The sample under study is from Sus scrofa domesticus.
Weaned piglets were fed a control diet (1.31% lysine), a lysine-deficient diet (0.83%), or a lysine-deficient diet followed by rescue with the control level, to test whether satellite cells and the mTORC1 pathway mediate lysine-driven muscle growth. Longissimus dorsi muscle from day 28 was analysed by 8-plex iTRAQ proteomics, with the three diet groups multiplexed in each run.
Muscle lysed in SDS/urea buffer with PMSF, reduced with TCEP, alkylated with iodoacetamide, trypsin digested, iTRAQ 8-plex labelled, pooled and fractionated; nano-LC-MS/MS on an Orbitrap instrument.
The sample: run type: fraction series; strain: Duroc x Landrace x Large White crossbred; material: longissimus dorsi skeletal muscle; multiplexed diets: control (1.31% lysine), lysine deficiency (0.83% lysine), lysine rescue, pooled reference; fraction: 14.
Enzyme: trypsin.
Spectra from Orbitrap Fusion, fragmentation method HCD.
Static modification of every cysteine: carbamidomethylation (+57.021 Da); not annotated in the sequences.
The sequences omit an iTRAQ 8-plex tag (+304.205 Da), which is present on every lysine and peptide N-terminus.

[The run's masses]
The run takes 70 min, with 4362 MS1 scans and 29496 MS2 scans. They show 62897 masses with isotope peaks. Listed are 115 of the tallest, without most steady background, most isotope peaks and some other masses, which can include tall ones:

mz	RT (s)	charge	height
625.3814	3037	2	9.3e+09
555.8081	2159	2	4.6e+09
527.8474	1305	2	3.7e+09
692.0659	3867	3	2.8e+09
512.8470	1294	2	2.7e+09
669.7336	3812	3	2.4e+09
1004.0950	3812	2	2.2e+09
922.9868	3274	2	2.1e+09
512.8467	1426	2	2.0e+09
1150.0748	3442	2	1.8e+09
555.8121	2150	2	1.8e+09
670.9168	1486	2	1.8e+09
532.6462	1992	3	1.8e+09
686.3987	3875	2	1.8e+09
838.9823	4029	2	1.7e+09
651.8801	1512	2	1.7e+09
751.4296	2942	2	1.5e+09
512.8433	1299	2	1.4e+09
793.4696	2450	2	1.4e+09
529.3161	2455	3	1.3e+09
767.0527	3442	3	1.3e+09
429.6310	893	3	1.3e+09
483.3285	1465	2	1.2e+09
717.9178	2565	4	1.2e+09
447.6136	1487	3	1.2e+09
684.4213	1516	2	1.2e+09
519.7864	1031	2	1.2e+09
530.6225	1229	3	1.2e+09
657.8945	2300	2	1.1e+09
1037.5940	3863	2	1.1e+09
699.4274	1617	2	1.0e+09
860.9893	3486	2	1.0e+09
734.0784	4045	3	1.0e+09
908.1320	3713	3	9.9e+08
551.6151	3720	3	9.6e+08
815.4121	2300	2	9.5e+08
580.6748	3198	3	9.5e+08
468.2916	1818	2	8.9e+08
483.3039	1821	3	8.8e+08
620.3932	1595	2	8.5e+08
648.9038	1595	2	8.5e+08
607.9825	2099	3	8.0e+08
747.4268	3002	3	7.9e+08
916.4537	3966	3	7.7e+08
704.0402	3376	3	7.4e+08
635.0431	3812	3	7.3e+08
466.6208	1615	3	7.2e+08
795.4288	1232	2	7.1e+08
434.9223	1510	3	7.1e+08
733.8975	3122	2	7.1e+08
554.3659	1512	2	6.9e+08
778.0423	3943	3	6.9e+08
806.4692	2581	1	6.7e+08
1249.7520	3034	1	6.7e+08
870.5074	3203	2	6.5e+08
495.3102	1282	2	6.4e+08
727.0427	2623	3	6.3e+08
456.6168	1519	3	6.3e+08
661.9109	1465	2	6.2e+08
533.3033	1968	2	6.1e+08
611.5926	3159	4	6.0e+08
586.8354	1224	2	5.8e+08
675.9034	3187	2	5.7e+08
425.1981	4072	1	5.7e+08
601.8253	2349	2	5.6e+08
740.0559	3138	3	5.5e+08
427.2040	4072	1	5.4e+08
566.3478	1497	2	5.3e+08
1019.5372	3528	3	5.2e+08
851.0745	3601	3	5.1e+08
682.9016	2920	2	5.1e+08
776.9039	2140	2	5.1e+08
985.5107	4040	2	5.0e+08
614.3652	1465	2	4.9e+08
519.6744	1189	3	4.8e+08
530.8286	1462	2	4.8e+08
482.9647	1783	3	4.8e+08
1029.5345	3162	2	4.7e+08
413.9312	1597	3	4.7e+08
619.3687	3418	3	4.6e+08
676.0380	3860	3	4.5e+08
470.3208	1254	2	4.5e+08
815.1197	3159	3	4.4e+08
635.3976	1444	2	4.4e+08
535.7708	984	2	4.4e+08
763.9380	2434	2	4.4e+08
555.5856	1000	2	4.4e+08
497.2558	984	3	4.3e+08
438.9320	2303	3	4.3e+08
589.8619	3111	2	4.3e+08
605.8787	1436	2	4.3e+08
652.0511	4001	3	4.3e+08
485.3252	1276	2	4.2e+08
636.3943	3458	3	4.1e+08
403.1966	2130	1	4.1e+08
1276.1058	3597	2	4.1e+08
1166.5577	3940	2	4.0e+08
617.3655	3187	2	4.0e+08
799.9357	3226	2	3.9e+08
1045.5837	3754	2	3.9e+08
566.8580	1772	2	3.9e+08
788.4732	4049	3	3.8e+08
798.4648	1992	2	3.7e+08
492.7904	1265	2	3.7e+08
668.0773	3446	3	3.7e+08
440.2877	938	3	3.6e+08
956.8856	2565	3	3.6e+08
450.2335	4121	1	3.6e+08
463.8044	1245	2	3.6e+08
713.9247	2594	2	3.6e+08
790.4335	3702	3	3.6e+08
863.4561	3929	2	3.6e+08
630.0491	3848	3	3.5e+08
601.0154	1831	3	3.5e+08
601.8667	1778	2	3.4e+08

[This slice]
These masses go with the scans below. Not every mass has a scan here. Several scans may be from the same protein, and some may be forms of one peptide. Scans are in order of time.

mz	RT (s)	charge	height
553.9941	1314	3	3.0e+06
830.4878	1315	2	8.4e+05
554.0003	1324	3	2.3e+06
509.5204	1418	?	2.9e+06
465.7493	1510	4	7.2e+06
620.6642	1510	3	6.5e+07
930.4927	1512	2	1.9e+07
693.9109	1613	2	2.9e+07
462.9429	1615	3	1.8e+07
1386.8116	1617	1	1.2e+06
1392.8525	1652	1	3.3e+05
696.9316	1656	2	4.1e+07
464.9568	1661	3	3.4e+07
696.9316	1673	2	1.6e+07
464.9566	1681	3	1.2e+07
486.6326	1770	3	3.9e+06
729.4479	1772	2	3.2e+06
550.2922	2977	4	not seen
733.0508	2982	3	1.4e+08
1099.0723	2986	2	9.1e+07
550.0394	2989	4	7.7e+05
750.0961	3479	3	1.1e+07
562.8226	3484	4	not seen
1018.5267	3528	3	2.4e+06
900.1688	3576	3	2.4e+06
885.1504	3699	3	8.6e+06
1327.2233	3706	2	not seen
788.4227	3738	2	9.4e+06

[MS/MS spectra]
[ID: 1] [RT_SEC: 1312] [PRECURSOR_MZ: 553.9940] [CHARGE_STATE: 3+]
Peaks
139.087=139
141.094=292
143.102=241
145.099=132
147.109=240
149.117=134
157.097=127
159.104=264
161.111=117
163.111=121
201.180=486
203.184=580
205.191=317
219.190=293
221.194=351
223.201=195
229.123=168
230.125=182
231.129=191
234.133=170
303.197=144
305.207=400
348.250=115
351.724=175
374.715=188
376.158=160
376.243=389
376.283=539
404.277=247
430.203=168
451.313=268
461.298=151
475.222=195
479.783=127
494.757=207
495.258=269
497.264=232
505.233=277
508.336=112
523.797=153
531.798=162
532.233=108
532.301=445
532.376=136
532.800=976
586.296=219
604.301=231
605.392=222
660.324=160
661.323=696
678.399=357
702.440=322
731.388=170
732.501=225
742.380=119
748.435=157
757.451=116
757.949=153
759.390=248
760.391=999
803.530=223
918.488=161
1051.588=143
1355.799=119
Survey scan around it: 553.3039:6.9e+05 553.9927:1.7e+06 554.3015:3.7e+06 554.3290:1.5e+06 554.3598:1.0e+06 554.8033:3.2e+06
Ranking: {"ASERPLPPGK": 0.90}
Source protein: Titin (A0A480SN35)
Explained peaks: 451.313 y1, 508.336 y2, 605.392 y3, 303.197 y3++, 702.440 y4, 351.724 y4++, 376.243 b1, 748.435 b4, 374.715 b4++, 479.783 b6++, 731.388 b4-NH3, 348.250 a1

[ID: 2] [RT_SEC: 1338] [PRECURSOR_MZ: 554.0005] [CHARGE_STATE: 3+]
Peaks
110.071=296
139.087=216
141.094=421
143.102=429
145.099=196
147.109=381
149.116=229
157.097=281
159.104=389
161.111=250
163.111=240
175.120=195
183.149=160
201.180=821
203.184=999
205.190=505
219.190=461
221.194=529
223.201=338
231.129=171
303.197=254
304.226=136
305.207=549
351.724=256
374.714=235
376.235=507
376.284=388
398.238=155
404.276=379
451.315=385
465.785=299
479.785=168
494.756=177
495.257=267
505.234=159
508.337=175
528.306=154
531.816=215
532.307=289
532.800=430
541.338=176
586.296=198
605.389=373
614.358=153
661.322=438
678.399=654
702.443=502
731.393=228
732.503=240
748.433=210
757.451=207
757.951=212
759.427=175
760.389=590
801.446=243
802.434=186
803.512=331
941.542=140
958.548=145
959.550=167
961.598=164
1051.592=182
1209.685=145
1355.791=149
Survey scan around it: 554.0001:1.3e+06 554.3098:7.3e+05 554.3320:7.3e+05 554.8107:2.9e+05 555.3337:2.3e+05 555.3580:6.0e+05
Same precursor as scan 1 and at about the same time. Recurring here: that scan's b4++, b6++, y1, y2, y3, y3++, y4 and y4++.
Ranking: {"ASERPLPPGK": 0.99}
Source protein: Titin (A0A480SN35)
Explained peaks: 451.315 y1, 508.337 y2, 605.389 y3, 303.197 y3++, 702.443 y4, 351.724 y4++, 374.714 b4++, 958.548 b6, 479.785 b6++, 528.306 b7++, 1209.685 b9, 731.393 b4-NH3, 941.542 b6-NH3, 959.550 b6 isotope

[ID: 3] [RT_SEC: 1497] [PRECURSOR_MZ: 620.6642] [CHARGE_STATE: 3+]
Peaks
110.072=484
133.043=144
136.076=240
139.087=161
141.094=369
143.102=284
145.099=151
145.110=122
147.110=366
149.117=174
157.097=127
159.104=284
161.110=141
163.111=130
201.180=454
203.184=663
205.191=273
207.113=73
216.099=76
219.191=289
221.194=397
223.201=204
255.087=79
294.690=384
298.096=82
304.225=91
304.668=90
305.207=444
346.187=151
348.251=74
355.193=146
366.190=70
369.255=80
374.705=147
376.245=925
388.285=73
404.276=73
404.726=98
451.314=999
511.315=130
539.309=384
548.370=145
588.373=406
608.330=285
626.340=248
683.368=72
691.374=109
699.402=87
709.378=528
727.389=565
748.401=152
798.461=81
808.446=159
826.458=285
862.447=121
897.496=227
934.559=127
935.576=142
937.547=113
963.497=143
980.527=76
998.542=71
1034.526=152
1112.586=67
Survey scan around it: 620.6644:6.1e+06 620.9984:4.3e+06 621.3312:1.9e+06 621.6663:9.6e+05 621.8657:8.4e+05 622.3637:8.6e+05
Ranking: {"AYSTVATNCHK": 0.99}
Source protein: Titin (A0A480SN35)
Explained peaks: 451.314 y1, 588.373 y2, 294.690 y2++, 748.401 y3, 374.705 y3++, 862.447 y4, 963.497 y5, 1034.526 y6, 376.245 b1, 539.309 b2, 626.340 b3, 727.389 b4, 826.458 b5, 897.496 b6, 998.542 b7, 1112.586 b8, 366.190 y3-NH3++, 608.330 b3-H2O, 709.378 b4-H2O, 808.446 b5-H2O, 980.527 b7-H2O, 348.251 a1, 511.315 a2, 798.461 a5, 216.099 int TN, 298.096 int CH, 110.072 H immonium, 133.043 C(cam) immonium, 136.076 Y immonium

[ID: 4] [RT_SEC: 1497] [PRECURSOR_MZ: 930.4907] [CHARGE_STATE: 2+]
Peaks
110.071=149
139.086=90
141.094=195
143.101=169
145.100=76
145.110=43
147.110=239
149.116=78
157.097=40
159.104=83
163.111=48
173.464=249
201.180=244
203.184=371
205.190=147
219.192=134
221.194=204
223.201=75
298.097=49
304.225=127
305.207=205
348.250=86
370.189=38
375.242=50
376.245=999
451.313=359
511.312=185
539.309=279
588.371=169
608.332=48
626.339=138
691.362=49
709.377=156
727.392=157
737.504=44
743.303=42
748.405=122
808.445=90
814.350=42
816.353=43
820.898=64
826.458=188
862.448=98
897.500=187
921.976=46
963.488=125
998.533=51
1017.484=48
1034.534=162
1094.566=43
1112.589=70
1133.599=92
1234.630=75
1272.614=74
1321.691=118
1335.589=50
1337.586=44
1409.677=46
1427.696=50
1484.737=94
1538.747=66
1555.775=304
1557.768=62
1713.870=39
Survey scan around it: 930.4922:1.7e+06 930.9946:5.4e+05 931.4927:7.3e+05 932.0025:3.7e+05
The same neutral mass as scan 3, in a different charge state and at about the same time. Shared peaks include that scan's b7, b8, y1, y2, y3, y4, y5 and y6.
Ranking: {"AYSTVATNCHK": 0.99}
Source protein: Titin (A0A480SN35)
Explained peaks: 451.313 y1, 588.371 y2, 748.405 y3, 862.448 y4, 963.488 y5, 1034.534 y6, 1133.599 y7, 1234.630 y8, 1321.691 y9, 1484.737 y10, 376.245 b1, 539.309 b2, 626.339 b3, 727.392 b4, 826.458 b5, 897.500 b6, 998.533 b7, 1112.589 b8, 1272.614 b9, 1409.677 b10, 608.332 b3-H2O, 709.377 b4-H2O, 808.445 b5-H2O, 1094.566 b8-H2O, 348.250 a1, 511.312 a2, 921.976 parent-NH3++, 298.097 int CH, 110.071 H immonium

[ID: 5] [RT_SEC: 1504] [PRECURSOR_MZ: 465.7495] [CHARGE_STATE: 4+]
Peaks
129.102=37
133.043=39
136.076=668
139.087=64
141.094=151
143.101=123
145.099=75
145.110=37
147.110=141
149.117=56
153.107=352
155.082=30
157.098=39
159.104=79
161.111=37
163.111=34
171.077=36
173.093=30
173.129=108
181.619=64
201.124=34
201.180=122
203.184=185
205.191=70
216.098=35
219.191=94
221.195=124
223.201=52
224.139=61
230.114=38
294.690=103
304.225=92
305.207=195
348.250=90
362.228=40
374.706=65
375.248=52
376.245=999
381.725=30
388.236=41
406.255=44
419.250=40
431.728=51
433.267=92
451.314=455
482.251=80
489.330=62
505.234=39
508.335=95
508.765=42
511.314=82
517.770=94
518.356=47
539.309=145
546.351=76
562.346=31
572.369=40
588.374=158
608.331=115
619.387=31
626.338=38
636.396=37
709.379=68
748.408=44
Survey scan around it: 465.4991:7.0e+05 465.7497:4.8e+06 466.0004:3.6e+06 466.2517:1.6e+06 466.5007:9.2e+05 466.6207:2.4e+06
Same neutral mass as scan 3, in a different charge state and at about the same time. Shared peaks include that scan's b1, b2, b3, y1, y2, y2++, y3 and y3++.
Ranking: {"AYSTVATNCHK": 0.99}
Source protein: Titin (A0A480SN35)
Explained peaks: 451.314 y1, 588.374 y2, 294.690 y2++, 748.408 y3, 374.706 y3++, 431.728 y4++, 482.251 y5++, 517.770 y6++, 376.245 b1, 539.309 b2, 626.338 b3, 508.765 y6-H2O++, 608.331 b3-H2O, 709.379 b4-H2O, 348.250 a1, 511.314 a2, 155.082 int AT-H2O, 173.093 int AT, 173.129 int TV-CO, 201.124 int TV, 216.098 int TN, 133.043 C(cam) immonium, 136.076 Y immonium

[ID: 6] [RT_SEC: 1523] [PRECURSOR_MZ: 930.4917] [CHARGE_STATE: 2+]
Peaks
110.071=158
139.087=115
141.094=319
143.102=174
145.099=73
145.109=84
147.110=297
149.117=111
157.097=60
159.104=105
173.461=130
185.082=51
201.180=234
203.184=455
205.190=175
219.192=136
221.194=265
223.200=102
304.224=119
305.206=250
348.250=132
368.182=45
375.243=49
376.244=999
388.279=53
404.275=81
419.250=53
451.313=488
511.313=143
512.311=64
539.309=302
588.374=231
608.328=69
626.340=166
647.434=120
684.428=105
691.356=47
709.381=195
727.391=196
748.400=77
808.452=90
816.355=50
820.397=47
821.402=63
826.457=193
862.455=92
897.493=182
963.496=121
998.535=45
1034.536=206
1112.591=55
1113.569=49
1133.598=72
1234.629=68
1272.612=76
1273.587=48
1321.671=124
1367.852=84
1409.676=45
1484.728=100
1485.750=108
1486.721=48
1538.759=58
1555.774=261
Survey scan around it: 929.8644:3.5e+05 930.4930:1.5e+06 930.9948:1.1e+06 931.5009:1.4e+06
The same neutral mass as scan 5, at another charge and at about the same time. The peaks in common include that scan's b1, b2, b3, y1, y2 and y3.
Ranking: {"AYSTVATNCHK": 0.99}
Source protein: Titin (A0A480SN35)
Explained peaks: 451.313 y1, 588.374 y2, 748.400 y3, 862.455 y4, 963.496 y5, 1034.536 y6, 1133.598 y7, 1234.629 y8, 1321.671 y9, 1484.728 y10, 376.244 b1, 539.309 b2, 626.340 b3, 727.391 b4, 826.457 b5, 897.493 b6, 998.535 b7, 1112.591 b8, 1272.612 b9, 1409.676 b10, 608.328 b3-H2O, 709.381 b4-H2O, 808.452 b5-H2O, 348.250 a1, 511.313 a2, 110.071 H immonium

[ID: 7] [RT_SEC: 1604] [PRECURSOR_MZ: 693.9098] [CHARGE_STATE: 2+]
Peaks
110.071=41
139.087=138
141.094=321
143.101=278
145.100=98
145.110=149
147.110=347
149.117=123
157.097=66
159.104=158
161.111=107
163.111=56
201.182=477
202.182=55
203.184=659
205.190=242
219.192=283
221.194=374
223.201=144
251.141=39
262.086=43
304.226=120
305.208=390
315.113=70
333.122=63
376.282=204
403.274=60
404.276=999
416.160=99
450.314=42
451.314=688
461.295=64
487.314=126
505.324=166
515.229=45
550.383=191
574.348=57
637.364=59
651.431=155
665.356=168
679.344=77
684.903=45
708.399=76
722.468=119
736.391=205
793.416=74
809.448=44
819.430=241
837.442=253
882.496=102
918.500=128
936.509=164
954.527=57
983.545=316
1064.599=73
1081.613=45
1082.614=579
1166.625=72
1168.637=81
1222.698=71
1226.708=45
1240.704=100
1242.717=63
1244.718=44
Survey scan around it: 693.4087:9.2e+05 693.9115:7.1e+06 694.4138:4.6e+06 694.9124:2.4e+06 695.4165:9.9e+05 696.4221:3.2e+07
Ranking: {"VTCATVK": 0.99}
Source protein: Titin (A0A480SN35)
Explained peaks: 451.314 y1, 550.383 y2, 651.431 y3, 722.468 y4, 882.496 y5, 983.545 y6, 404.276 b1, 505.324 b2, 665.356 b3, 736.391 b4, 837.442 b5, 936.509 b6, 487.314 b2-H2O, 819.430 b5-H2O, 918.500 b6-H2O, 376.282 a1, 637.364 a3, 708.399 a4, 809.448 a5, 684.903 parent-H2O++, 315.113 int TCA-H2O, 333.122 int TCA

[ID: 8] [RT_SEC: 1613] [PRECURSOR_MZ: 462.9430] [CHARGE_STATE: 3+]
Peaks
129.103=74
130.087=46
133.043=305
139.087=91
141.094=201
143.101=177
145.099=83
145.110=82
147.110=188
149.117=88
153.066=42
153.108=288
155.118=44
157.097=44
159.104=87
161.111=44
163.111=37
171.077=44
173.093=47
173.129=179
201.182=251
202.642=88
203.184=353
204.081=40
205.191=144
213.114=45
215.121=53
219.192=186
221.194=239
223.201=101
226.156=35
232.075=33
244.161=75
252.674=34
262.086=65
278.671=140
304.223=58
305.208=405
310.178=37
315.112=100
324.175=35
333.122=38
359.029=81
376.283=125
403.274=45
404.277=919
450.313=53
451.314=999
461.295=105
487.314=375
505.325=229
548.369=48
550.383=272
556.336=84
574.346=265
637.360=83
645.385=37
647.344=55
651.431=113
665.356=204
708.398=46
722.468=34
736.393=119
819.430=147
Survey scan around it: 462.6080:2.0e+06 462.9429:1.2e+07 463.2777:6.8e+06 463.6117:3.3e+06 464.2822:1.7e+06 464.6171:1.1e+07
Same neutral mass as scan 7, at another charge and at about the same time. The peaks in common include scan 7's b1, b2, b3, b4, y1, y2, y3 and y4.
Ranking: {"VTCATVK": 0.99}
Source protein: Titin (A0A480SN35)
Explained peaks: 451.314 y1, 550.383 y2, 651.431 y3, 722.468 y4, 404.277 b1, 505.325 b2, 665.356 b3, 736.393 b4, 487.314 b2-H2O, 647.344 b3-H2O, 819.430 b5-H2O, 376.283 a1, 637.360 a3, 708.398 a4, 173.093 int AT, 204.081 int CA-CO, 232.075 int CA, 262.086 int TC, 315.112 int TCA-H2O, 333.122 int TCA, 133.043 C(cam) immonium, 305.208 cleaved tag

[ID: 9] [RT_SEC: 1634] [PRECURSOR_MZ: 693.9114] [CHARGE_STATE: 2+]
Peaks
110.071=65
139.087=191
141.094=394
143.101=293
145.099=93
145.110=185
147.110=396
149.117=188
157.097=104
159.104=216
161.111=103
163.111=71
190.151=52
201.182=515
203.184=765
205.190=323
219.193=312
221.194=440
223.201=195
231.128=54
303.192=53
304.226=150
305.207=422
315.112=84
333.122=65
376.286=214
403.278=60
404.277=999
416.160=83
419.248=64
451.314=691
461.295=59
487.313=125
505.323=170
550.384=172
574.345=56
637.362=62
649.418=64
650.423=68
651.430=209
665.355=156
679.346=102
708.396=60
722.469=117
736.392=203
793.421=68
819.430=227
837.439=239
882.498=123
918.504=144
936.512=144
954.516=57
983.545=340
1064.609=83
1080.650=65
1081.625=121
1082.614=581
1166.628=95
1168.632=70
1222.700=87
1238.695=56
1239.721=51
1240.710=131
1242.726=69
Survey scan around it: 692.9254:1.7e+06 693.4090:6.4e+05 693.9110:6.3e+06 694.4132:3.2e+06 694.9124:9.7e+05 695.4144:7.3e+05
The same neutral mass as scan 8, in a different charge state and at about the same time. Shared peaks include that scan's b1, b2, b3, b4, y1, y2, y3 and y4.
Ranking: {"VTCATVK": 0.99}
Source protein: Titin (A0A480SN35)
Explained peaks: 451.314 y1, 550.384 y2, 651.430 y3, 722.469 y4, 882.498 y5, 983.545 y6, 404.277 b1, 505.323 b2, 665.355 b3, 736.392 b4, 837.439 b5, 936.512 b6, 487.313 b2-H2O, 819.430 b5-H2O, 918.504 b6-H2O, 376.286 a1, 637.362 a3, 708.396 a4, 315.112 int TCA-H2O, 333.122 int TCA

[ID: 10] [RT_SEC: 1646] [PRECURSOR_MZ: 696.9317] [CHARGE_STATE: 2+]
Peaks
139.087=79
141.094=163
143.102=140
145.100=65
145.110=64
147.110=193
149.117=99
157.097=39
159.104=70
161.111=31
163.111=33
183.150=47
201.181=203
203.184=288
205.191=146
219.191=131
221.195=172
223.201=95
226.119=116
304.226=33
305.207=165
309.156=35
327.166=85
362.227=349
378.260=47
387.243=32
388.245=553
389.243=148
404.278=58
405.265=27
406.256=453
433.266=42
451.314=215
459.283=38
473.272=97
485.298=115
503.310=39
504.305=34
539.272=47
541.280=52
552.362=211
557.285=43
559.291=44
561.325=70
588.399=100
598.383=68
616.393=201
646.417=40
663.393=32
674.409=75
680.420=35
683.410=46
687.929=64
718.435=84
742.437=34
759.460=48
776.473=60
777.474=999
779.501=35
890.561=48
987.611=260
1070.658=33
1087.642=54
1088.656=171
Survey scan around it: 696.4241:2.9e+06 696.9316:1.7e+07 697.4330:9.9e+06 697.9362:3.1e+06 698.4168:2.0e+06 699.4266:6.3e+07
Ranking: {"TPIPQTK": 0.99}
Source protein: Titin (A0A480SN35)
Explained peaks: 451.314 y1, 552.362 y2, 680.420 y3, 777.474 y4, 389.243 y4++, 890.561 y5, 987.611 y6, 406.256 b1, 503.310 b2, 616.393 b3, 663.393 y3-NH3, 759.460 y4-H2O, 485.298 b2-H2O, 598.383 b3-H2O, 378.260 a1, 588.399 a3, 687.929 parent-H2O++, 226.119 int PQ, 309.156 int PQT-H2O, 327.166 int PQT

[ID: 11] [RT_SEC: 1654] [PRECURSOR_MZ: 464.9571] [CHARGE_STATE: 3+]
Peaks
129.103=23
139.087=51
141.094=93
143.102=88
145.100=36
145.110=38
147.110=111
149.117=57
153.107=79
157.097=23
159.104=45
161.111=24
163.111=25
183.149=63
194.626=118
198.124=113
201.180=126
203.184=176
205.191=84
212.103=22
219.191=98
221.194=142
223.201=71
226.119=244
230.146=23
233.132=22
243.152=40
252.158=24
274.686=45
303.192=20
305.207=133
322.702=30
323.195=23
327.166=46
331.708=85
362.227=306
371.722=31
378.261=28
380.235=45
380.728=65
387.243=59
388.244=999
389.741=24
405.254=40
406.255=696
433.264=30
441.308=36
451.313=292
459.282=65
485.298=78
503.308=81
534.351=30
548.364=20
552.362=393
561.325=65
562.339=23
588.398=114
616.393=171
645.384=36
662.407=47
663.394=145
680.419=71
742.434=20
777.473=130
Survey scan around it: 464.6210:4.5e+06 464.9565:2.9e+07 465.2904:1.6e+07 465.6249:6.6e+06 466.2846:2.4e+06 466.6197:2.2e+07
The same neutral mass as scan 10, at another charge and at about the same time. Recurring here: that scan's b1, b2, b3, y1, y2, y3 and y4.
Ranking: {"TPIPQTK": 0.99}
Source protein: Titin (A0A480SN35)
Explained peaks: 451.313 y1, 552.362 y2, 680.419 y3, 777.473 y4, 406.255 b1, 503.308 b2, 616.393 b3, 534.351 y2-H2O, 662.407 y3-H2O, 663.394 y3-NH3, 331.708 y3-H2O++, 380.235 y4-H2O++, 380.728 y4-NH3++, 485.298 b2-H2O, 378.261 a1, 588.398 a3, 459.282 parent-NH3+++, 327.166 int PQT

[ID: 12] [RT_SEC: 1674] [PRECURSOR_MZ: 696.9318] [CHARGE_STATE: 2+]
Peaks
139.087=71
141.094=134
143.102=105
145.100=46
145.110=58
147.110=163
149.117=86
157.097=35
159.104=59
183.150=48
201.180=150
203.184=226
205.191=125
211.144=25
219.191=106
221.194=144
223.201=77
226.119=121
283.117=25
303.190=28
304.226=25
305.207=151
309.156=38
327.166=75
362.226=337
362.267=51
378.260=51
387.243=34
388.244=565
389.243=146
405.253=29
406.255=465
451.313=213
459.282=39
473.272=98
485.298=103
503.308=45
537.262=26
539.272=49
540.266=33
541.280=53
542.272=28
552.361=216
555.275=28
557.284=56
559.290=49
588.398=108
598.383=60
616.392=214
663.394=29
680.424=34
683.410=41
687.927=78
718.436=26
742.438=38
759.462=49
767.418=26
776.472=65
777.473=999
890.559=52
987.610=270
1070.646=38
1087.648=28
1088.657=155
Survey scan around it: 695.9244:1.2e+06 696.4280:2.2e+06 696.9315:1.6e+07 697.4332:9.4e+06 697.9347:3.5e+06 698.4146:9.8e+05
The same precursor as scan 10 and at about the same time. Recurring here: that scan's b3, y1, y2, y3, y4, y4++, y5 and y6.
Ranking: {"TPIPQTK": 0.99}
Source protein: Titin (A0A480SN35)
Explained peaks: 451.313 y1, 552.361 y2, 680.424 y3, 777.473 y4, 389.243 y4++, 890.559 y5, 987.610 y6, 406.255 b1, 503.308 b2, 616.392 b3, 663.394 y3-NH3, 759.462 y4-H2O, 485.298 b2-H2O, 598.383 b3-H2O, 378.260 a1, 588.398 a3, 687.927 parent-H2O++, 183.150 int PI-CO, 211.144 int PI, 226.119 int PQ, 309.156 int PQT-H2O, 327.166 int PQT

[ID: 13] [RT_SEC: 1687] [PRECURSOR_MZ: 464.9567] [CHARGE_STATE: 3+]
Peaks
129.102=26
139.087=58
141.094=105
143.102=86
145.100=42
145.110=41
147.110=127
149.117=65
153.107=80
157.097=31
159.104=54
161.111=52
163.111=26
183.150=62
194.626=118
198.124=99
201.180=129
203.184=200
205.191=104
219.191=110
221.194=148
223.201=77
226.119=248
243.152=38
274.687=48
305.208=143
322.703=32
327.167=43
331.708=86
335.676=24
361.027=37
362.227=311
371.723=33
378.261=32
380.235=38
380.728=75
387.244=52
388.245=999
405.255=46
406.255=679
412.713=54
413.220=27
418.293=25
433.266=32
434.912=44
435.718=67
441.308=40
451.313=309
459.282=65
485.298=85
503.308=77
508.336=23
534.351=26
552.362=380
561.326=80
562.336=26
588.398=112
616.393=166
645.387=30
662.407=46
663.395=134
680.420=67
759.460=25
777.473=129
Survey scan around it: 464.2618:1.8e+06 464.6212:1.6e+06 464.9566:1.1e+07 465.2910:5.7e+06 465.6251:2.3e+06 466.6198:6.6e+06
Same neutral mass as scan 10, in a different charge state. Shared peaks include scan 10's b1, b2, b3, y1, y2, y3 and y4.
Ranking: {"TPIPQTK": 0.99}
Source protein: Titin (A0A480SN35)
Explained peaks: 451.313 y1, 552.362 y2, 680.420 y3, 777.473 y4, 406.255 b1, 503.308 b2, 616.393 b3, 534.351 y2-H2O, 662.407 y3-H2O, 663.395 y3-NH3, 331.708 y3-H2O++, 759.460 y4-H2O, 380.235 y4-H2O++, 380.728 y4-NH3++, 485.298 b2-H2O, 378.261 a1, 588.398 a3, 459.282 parent-NH3+++, 305.208 cleaved tag

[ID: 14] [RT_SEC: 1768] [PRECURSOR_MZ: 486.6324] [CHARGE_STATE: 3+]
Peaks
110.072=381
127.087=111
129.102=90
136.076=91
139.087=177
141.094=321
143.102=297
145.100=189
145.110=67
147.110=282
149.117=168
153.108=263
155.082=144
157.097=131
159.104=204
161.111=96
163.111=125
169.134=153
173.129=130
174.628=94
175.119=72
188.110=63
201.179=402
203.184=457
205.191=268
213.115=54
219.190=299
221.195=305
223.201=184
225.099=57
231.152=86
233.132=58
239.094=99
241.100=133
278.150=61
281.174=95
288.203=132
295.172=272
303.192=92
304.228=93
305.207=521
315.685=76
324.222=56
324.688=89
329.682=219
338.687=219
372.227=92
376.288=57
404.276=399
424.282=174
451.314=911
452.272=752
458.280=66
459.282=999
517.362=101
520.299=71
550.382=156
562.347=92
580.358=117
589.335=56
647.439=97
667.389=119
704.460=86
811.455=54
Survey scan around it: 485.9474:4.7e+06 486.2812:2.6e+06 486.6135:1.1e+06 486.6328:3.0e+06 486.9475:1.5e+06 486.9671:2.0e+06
Ranking: {"PGPPTGPVK": 0.99}
Source protein: Titin (A0A480SN35)
Explained peaks: 451.314 y1, 550.382 y2, 647.439 y3, 324.222 y3++, 704.460 y4, 459.282 b2, 811.455 b6, 520.299 y8-NH3++

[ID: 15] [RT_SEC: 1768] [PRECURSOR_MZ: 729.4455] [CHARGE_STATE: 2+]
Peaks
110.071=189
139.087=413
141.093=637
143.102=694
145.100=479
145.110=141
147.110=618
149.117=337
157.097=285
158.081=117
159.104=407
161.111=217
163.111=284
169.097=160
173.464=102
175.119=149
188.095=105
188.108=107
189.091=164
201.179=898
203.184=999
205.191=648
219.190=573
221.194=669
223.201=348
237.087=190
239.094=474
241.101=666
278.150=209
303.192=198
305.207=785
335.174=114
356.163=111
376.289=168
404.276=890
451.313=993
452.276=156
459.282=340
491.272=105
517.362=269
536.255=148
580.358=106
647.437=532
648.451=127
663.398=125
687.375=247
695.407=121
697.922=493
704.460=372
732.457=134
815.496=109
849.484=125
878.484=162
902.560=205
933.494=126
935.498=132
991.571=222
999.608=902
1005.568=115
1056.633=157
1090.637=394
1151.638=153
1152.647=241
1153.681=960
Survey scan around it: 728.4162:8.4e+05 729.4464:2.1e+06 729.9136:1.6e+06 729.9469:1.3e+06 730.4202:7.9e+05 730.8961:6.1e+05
The same neutral mass as scan 14, in a different charge state and at about the same time. Shared peaks include that scan's b2, y1, y3 and y4.
Ranking: {"PGPPTGPVK": 0.99}
Source protein: Titin (A0A480SN35)
Explained peaks: 451.313 y1, 647.437 y3, 704.460 y4, 902.560 y6, 999.608 y7, 1056.633 y8, 459.282 b2

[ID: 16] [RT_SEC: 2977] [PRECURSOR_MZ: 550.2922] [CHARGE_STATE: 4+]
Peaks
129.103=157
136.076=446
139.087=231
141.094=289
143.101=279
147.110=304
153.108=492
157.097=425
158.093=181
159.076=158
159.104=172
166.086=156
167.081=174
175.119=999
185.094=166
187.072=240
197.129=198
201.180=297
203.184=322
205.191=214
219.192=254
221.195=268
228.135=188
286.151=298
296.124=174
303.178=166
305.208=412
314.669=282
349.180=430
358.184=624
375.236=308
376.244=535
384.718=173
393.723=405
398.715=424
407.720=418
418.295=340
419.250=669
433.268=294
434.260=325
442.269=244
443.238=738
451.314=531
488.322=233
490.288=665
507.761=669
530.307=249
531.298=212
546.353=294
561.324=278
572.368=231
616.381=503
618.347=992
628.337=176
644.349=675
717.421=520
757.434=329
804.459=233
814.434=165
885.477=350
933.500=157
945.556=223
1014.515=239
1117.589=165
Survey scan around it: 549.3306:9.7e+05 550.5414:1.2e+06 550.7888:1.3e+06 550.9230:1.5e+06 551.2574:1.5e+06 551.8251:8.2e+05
Ranking: {"NAAGVFSEPSESTGAITVR with an M+1 precursor": 0.99}
Source protein: Titin (A0A480SN35)
Explained peaks: 175.119 y1, 375.236 y3, 488.322 y4, 616.381 y6, 804.459 y8, 933.500 y9, 1117.589 y11, 419.250 b1, 490.288 b2, 561.324 b3, 618.347 b4, 717.421 b5, 158.093 y1-NH3, 393.723 y8-H2O++, 228.135 int AGV

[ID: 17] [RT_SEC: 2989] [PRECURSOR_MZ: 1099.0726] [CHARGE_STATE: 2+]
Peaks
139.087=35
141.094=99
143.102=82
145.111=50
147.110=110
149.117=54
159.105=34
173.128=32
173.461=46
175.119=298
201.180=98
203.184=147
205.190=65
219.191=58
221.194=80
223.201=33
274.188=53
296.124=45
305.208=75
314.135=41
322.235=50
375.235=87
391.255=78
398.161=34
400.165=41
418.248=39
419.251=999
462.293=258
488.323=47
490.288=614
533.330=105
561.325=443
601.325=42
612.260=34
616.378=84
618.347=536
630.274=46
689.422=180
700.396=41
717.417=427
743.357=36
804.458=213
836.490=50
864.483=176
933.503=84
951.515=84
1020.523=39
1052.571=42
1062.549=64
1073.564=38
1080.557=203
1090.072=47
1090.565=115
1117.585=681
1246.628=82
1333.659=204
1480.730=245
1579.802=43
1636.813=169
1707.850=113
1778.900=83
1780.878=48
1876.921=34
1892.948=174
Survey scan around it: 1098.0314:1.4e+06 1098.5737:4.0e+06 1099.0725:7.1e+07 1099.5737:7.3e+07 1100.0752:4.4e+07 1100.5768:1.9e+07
Ranking: {"NAAGVFSEPSESTGAITVR": 0.99}
Source protein: Titin (A0A480SN35)
Explained peaks: 175.119 y1, 274.188 y2, 375.235 y3, 488.323 y4, 616.378 y6, 804.458 y8, 933.503 y9, 1020.523 y10, 1117.585 y11, 1246.628 y12, 1333.659 y13, 1579.802 y15, 1636.813 y16, 1707.850 y17, 1778.900 y18, 419.251 b1, 490.288 b2, 561.325 b3, 618.347 b4, 717.417 b5, 864.483 b6, 951.515 b7, 1080.557 b8, 1480.730 b12, 601.325 b4-NH3, 700.396 b5-NH3, 1062.549 b8-H2O, 391.255 a1, 462.293 a2, 533.330 a3, 689.422 a5, 836.490 a6, 1052.571 a8, 1090.072 parent-H2O++, 1090.565 parent-NH3++, 296.124 int SEP-H2O, 314.135 int SEP

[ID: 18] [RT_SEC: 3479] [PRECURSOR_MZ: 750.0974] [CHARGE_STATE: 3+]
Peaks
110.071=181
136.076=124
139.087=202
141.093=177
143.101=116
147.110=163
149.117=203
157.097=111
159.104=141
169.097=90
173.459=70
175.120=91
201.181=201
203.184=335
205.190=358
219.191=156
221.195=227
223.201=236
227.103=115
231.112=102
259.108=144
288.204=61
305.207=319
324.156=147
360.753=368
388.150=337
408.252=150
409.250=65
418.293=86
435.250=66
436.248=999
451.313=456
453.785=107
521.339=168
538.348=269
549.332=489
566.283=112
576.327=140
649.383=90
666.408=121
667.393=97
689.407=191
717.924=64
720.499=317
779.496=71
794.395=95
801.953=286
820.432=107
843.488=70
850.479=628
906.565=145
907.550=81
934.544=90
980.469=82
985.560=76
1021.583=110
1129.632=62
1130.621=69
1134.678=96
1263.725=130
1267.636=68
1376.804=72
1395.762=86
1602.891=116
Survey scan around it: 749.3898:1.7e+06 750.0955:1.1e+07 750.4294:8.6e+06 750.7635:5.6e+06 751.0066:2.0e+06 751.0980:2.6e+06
Ranking: {"MLPPEIELDADLRK": 0.99}
Source protein: Titin (A0A480SN35)
Explained peaks: 451.313 y1, 720.499 y3, 360.753 y3++, 906.565 y5, 453.785 y5++, 1021.583 y6, 1134.678 y7, 1263.725 y8, 1376.804 y9, 1602.891 y11, 801.953 y11++, 850.479 y12++, 436.248 b1, 549.332 b2, 985.560 b6, 1395.762 b10-H2O, 408.252 a1, 521.339 a2, 227.103 int PE, 324.156 int PPE, 566.283 int PPEIE

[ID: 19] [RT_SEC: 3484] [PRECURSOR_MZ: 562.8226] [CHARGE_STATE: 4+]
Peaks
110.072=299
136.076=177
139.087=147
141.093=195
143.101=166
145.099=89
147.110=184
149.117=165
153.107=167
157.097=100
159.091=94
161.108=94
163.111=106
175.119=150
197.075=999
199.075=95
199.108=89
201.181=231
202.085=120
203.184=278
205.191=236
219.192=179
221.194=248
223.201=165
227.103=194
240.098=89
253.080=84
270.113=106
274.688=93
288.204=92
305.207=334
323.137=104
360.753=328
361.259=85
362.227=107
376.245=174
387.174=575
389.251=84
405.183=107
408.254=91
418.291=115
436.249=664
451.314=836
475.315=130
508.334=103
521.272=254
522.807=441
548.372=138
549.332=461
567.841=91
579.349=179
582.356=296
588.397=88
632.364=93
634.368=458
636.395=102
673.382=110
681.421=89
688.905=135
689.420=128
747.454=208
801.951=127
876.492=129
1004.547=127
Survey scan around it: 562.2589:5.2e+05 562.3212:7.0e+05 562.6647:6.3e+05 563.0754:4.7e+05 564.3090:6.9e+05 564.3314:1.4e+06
The same neutral mass as scan 18, in a different charge state and at about the same time. The peaks in common include that scan's b1, b2, y1, y3++ and y11++.
Ranking: {"MLPPEIELDADLRK": 0.99}
Source protein: Titin (A0A480SN35)
Explained peaks: 451.314 y1, 360.753 y3++, 567.841 y7++, 632.364 y8++, 688.905 y9++, 801.951 y11++, 436.249 b1, 549.332 b2, 1004.547 y6-NH3, 408.254 a1

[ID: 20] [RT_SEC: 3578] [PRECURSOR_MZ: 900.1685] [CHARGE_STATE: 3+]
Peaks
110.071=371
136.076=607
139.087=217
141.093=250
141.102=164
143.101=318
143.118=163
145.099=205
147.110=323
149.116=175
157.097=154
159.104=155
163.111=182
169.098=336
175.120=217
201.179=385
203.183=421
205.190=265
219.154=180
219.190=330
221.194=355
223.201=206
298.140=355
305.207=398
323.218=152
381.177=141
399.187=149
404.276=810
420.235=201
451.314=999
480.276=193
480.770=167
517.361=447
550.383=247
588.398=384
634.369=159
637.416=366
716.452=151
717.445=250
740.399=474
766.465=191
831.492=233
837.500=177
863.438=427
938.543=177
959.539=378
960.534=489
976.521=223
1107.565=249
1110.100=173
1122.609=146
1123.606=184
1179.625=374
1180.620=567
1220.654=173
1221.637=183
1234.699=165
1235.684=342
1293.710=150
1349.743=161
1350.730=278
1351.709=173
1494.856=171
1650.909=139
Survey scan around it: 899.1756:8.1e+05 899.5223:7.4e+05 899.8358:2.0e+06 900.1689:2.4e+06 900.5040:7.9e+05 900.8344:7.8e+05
Ranking: {"VLAENEYGIGLPAETAESVK": 0.90}
Source protein: Titin (A0A480SN35)
Explained peaks: 451.314 y1, 550.383 y2, 637.416 y3, 766.465 y4, 837.500 y5, 938.543 y6, 1235.684 y9, 404.276 b1, 517.361 b2, 588.398 b3, 717.445 b4, 831.492 b5, 960.534 b6, 1123.606 b7, 1180.620 b8, 1293.710 b9, 1350.730 b10, 1349.743 parent++, 298.140 int PAE, 399.187 int PAET, 136.076 Y immonium

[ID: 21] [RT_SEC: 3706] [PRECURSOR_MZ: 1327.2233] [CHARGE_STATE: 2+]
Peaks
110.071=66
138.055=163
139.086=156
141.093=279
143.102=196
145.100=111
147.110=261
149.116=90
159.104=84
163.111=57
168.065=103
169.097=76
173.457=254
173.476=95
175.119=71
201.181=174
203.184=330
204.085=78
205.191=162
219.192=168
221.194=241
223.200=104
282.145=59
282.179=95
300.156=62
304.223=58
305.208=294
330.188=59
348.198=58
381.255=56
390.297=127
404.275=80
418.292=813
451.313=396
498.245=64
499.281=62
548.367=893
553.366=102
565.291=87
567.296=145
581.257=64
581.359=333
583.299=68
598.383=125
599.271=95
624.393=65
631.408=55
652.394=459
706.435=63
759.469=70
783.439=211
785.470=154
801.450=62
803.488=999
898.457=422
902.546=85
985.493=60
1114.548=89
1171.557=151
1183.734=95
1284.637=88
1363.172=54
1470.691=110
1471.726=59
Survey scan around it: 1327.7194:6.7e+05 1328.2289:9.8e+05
Ranking: {"IYAMN[+0.9840]SEGIGEPALVPGTPK": 0.99}
Source protein: Titin (A0A480SN35)
Explained peaks: 451.313 y1, 548.367 y2, 706.435 y4, 803.488 y5, 902.546 y6, 1183.734 y9, 418.292 b1, 581.359 b2, 652.394 b3, 783.439 b4, 898.457 b5, 985.493 b6, 1114.548 b7, 1171.557 b8, 1284.637 b9, 1470.691 b11, 631.408 y3-H2O, 785.470 y5-H2O, 390.297 a1, 553.366 a2, 624.393 a3, 169.097 int PA, 282.145 int EGI-H2O, 282.179 int PAL, 300.156 int EGI

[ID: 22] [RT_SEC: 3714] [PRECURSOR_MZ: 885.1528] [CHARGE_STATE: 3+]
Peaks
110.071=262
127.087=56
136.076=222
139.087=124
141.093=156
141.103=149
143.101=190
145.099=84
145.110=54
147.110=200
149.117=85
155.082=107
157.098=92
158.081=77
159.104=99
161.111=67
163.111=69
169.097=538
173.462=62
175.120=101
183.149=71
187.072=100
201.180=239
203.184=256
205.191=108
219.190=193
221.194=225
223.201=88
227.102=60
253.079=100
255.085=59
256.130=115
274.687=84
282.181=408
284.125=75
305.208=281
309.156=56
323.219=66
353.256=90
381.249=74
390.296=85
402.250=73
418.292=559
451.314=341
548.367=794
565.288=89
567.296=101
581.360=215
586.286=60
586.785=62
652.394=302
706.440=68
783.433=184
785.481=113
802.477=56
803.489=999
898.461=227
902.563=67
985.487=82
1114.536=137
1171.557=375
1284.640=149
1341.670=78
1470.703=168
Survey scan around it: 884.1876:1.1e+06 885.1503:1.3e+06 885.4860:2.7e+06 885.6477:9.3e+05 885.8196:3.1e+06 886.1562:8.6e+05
The same neutral mass as scan 21, in a different charge state and at about the same time. The peaks in common include that scan's b8, b9, b11, y1, y2, y4, y5 and y6.
Ranking: {"IYAMN[+0.9840]SEGIGEPALVPGTPK": 0.99}
Source protein: Titin (A0A480SN35)
Explained peaks: 451.314 y1, 548.367 y2, 274.687 y2++, 706.440 y4, 803.489 y5, 402.250 y5++, 902.563 y6, 418.292 b1, 581.360 b2, 652.394 b3, 783.433 b4, 898.461 b5, 985.487 b6, 1114.536 b7, 1171.557 b8, 1284.640 b9, 1341.670 b10, 1470.703 b11, 785.481 y5-H2O, 390.296 a1, 127.087 int PG-CO, 141.103 int PA-CO, 155.082 int PG, 169.097 int PA, 187.072 int EG, 227.102 int EP, 256.130 int PGT, 282.181 int PAL, 284.125 int GEP, 381.249 int PALV, 136.076 Y immonium

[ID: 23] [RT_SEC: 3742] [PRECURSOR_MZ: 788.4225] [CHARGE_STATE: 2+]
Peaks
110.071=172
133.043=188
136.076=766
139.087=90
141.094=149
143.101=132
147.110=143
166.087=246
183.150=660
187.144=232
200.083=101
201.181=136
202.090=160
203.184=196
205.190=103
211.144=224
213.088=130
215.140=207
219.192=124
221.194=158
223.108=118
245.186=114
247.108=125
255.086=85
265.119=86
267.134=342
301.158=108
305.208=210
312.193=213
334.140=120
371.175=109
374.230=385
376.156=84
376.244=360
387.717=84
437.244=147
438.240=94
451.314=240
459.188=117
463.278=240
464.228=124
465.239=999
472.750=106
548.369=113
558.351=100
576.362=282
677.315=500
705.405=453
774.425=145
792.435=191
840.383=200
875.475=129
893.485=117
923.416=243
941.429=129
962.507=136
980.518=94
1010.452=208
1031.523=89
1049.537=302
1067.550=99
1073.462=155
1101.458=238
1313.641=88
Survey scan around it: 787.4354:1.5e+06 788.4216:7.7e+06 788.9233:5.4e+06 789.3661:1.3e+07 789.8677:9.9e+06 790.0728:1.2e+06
Ranking: {"ASIESTSSYTLL": 0.99}
Source protein: Titin (A0A480SN35)
Explained peaks: 245.186 y2, 376.244 b1, 463.278 b2, 576.362 b3, 705.405 b4, 792.435 b5, 893.485 b6, 980.518 b7, 1067.550 b8, 558.351 b3-H2O, 774.425 b5-H2O, 875.475 b6-H2O, 962.507 b7-H2O, 1049.537 b8-H2O, 1313.641 b10-H2O, 548.369 a3, 136.076 Y immonium

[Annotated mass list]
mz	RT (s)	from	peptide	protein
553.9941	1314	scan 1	ASERPLPPGK	Titin (A0A480SN35)
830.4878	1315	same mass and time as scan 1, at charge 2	ASERPLPPGK	Titin (A0A480SN35)
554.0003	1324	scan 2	ASERPLPPGK	Titin (A0A480SN35)
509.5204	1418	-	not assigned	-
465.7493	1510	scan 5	AYSTVATNCHK	Titin (A0A480SN35)
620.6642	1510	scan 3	AYSTVATNCHK	Titin (A0A480SN35)
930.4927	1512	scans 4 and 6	AYSTVATNCHK	Titin (A0A480SN35)
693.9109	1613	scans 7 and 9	VTCATVK	Titin (A0A480SN35)
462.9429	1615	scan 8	VTCATVK	Titin (A0A480SN35)
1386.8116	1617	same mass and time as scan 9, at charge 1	VTCATVK	Titin (A0A480SN35)
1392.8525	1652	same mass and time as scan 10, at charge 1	TPIPQTK	Titin (A0A480SN35)
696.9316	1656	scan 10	TPIPQTK	Titin (A0A480SN35)
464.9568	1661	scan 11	TPIPQTK	Titin (A0A480SN35)
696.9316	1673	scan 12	TPIPQTK	Titin (A0A480SN35)
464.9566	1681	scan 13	TPIPQTK	Titin (A0A480SN35)
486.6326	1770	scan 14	PGPPTGPVK	Titin (A0A480SN35)
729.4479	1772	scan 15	PGPPTGPVK	Titin (A0A480SN35)
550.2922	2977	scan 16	NAAGVFSEPSESTGAITVR with an M+1 precursor	Titin (A0A480SN35)
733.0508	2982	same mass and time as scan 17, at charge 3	NAAGVFSEPSESTGAITVR	Titin (A0A480SN35)
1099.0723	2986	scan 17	NAAGVFSEPSESTGAITVR	Titin (A0A480SN35)
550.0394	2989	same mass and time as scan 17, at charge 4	NAAGVFSEPSESTGAITVR	Titin (A0A480SN35)
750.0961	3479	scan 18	MLPPEIELDADLRK	Titin (A0A480SN35)
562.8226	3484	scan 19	MLPPEIELDADLRK	Titin (A0A480SN35)
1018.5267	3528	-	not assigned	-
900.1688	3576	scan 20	VLAENEYGIGLPAETAESVK	Titin (A0A480SN35)
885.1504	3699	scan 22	IYAMN[+0.9840]SEGIGEPALVPGTPK	Titin (A0A480SN35)
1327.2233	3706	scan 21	IYAMN[+0.9840]SEGIGEPALVPGTPK	Titin (A0A480SN35)
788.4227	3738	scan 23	ASIESTSSYTLL	Titin (A0A480SN35)

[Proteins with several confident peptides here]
- Scans 1, 2, 3, 4, 5, 6, 7, 8, 9, 10, 11, 12, 13, 14, 15, 16, 17, 18, 19, 20, 21, 22 and 23: 10 peptides of Titin (A0A480SN35). These scans cover residues 16606-16625, 16630-16643, 16680-16691, 16772-16782, 16800-16829, 16871-16877, 17016-17024, 17168-17174 and 17292-17310 of its 28113 residues.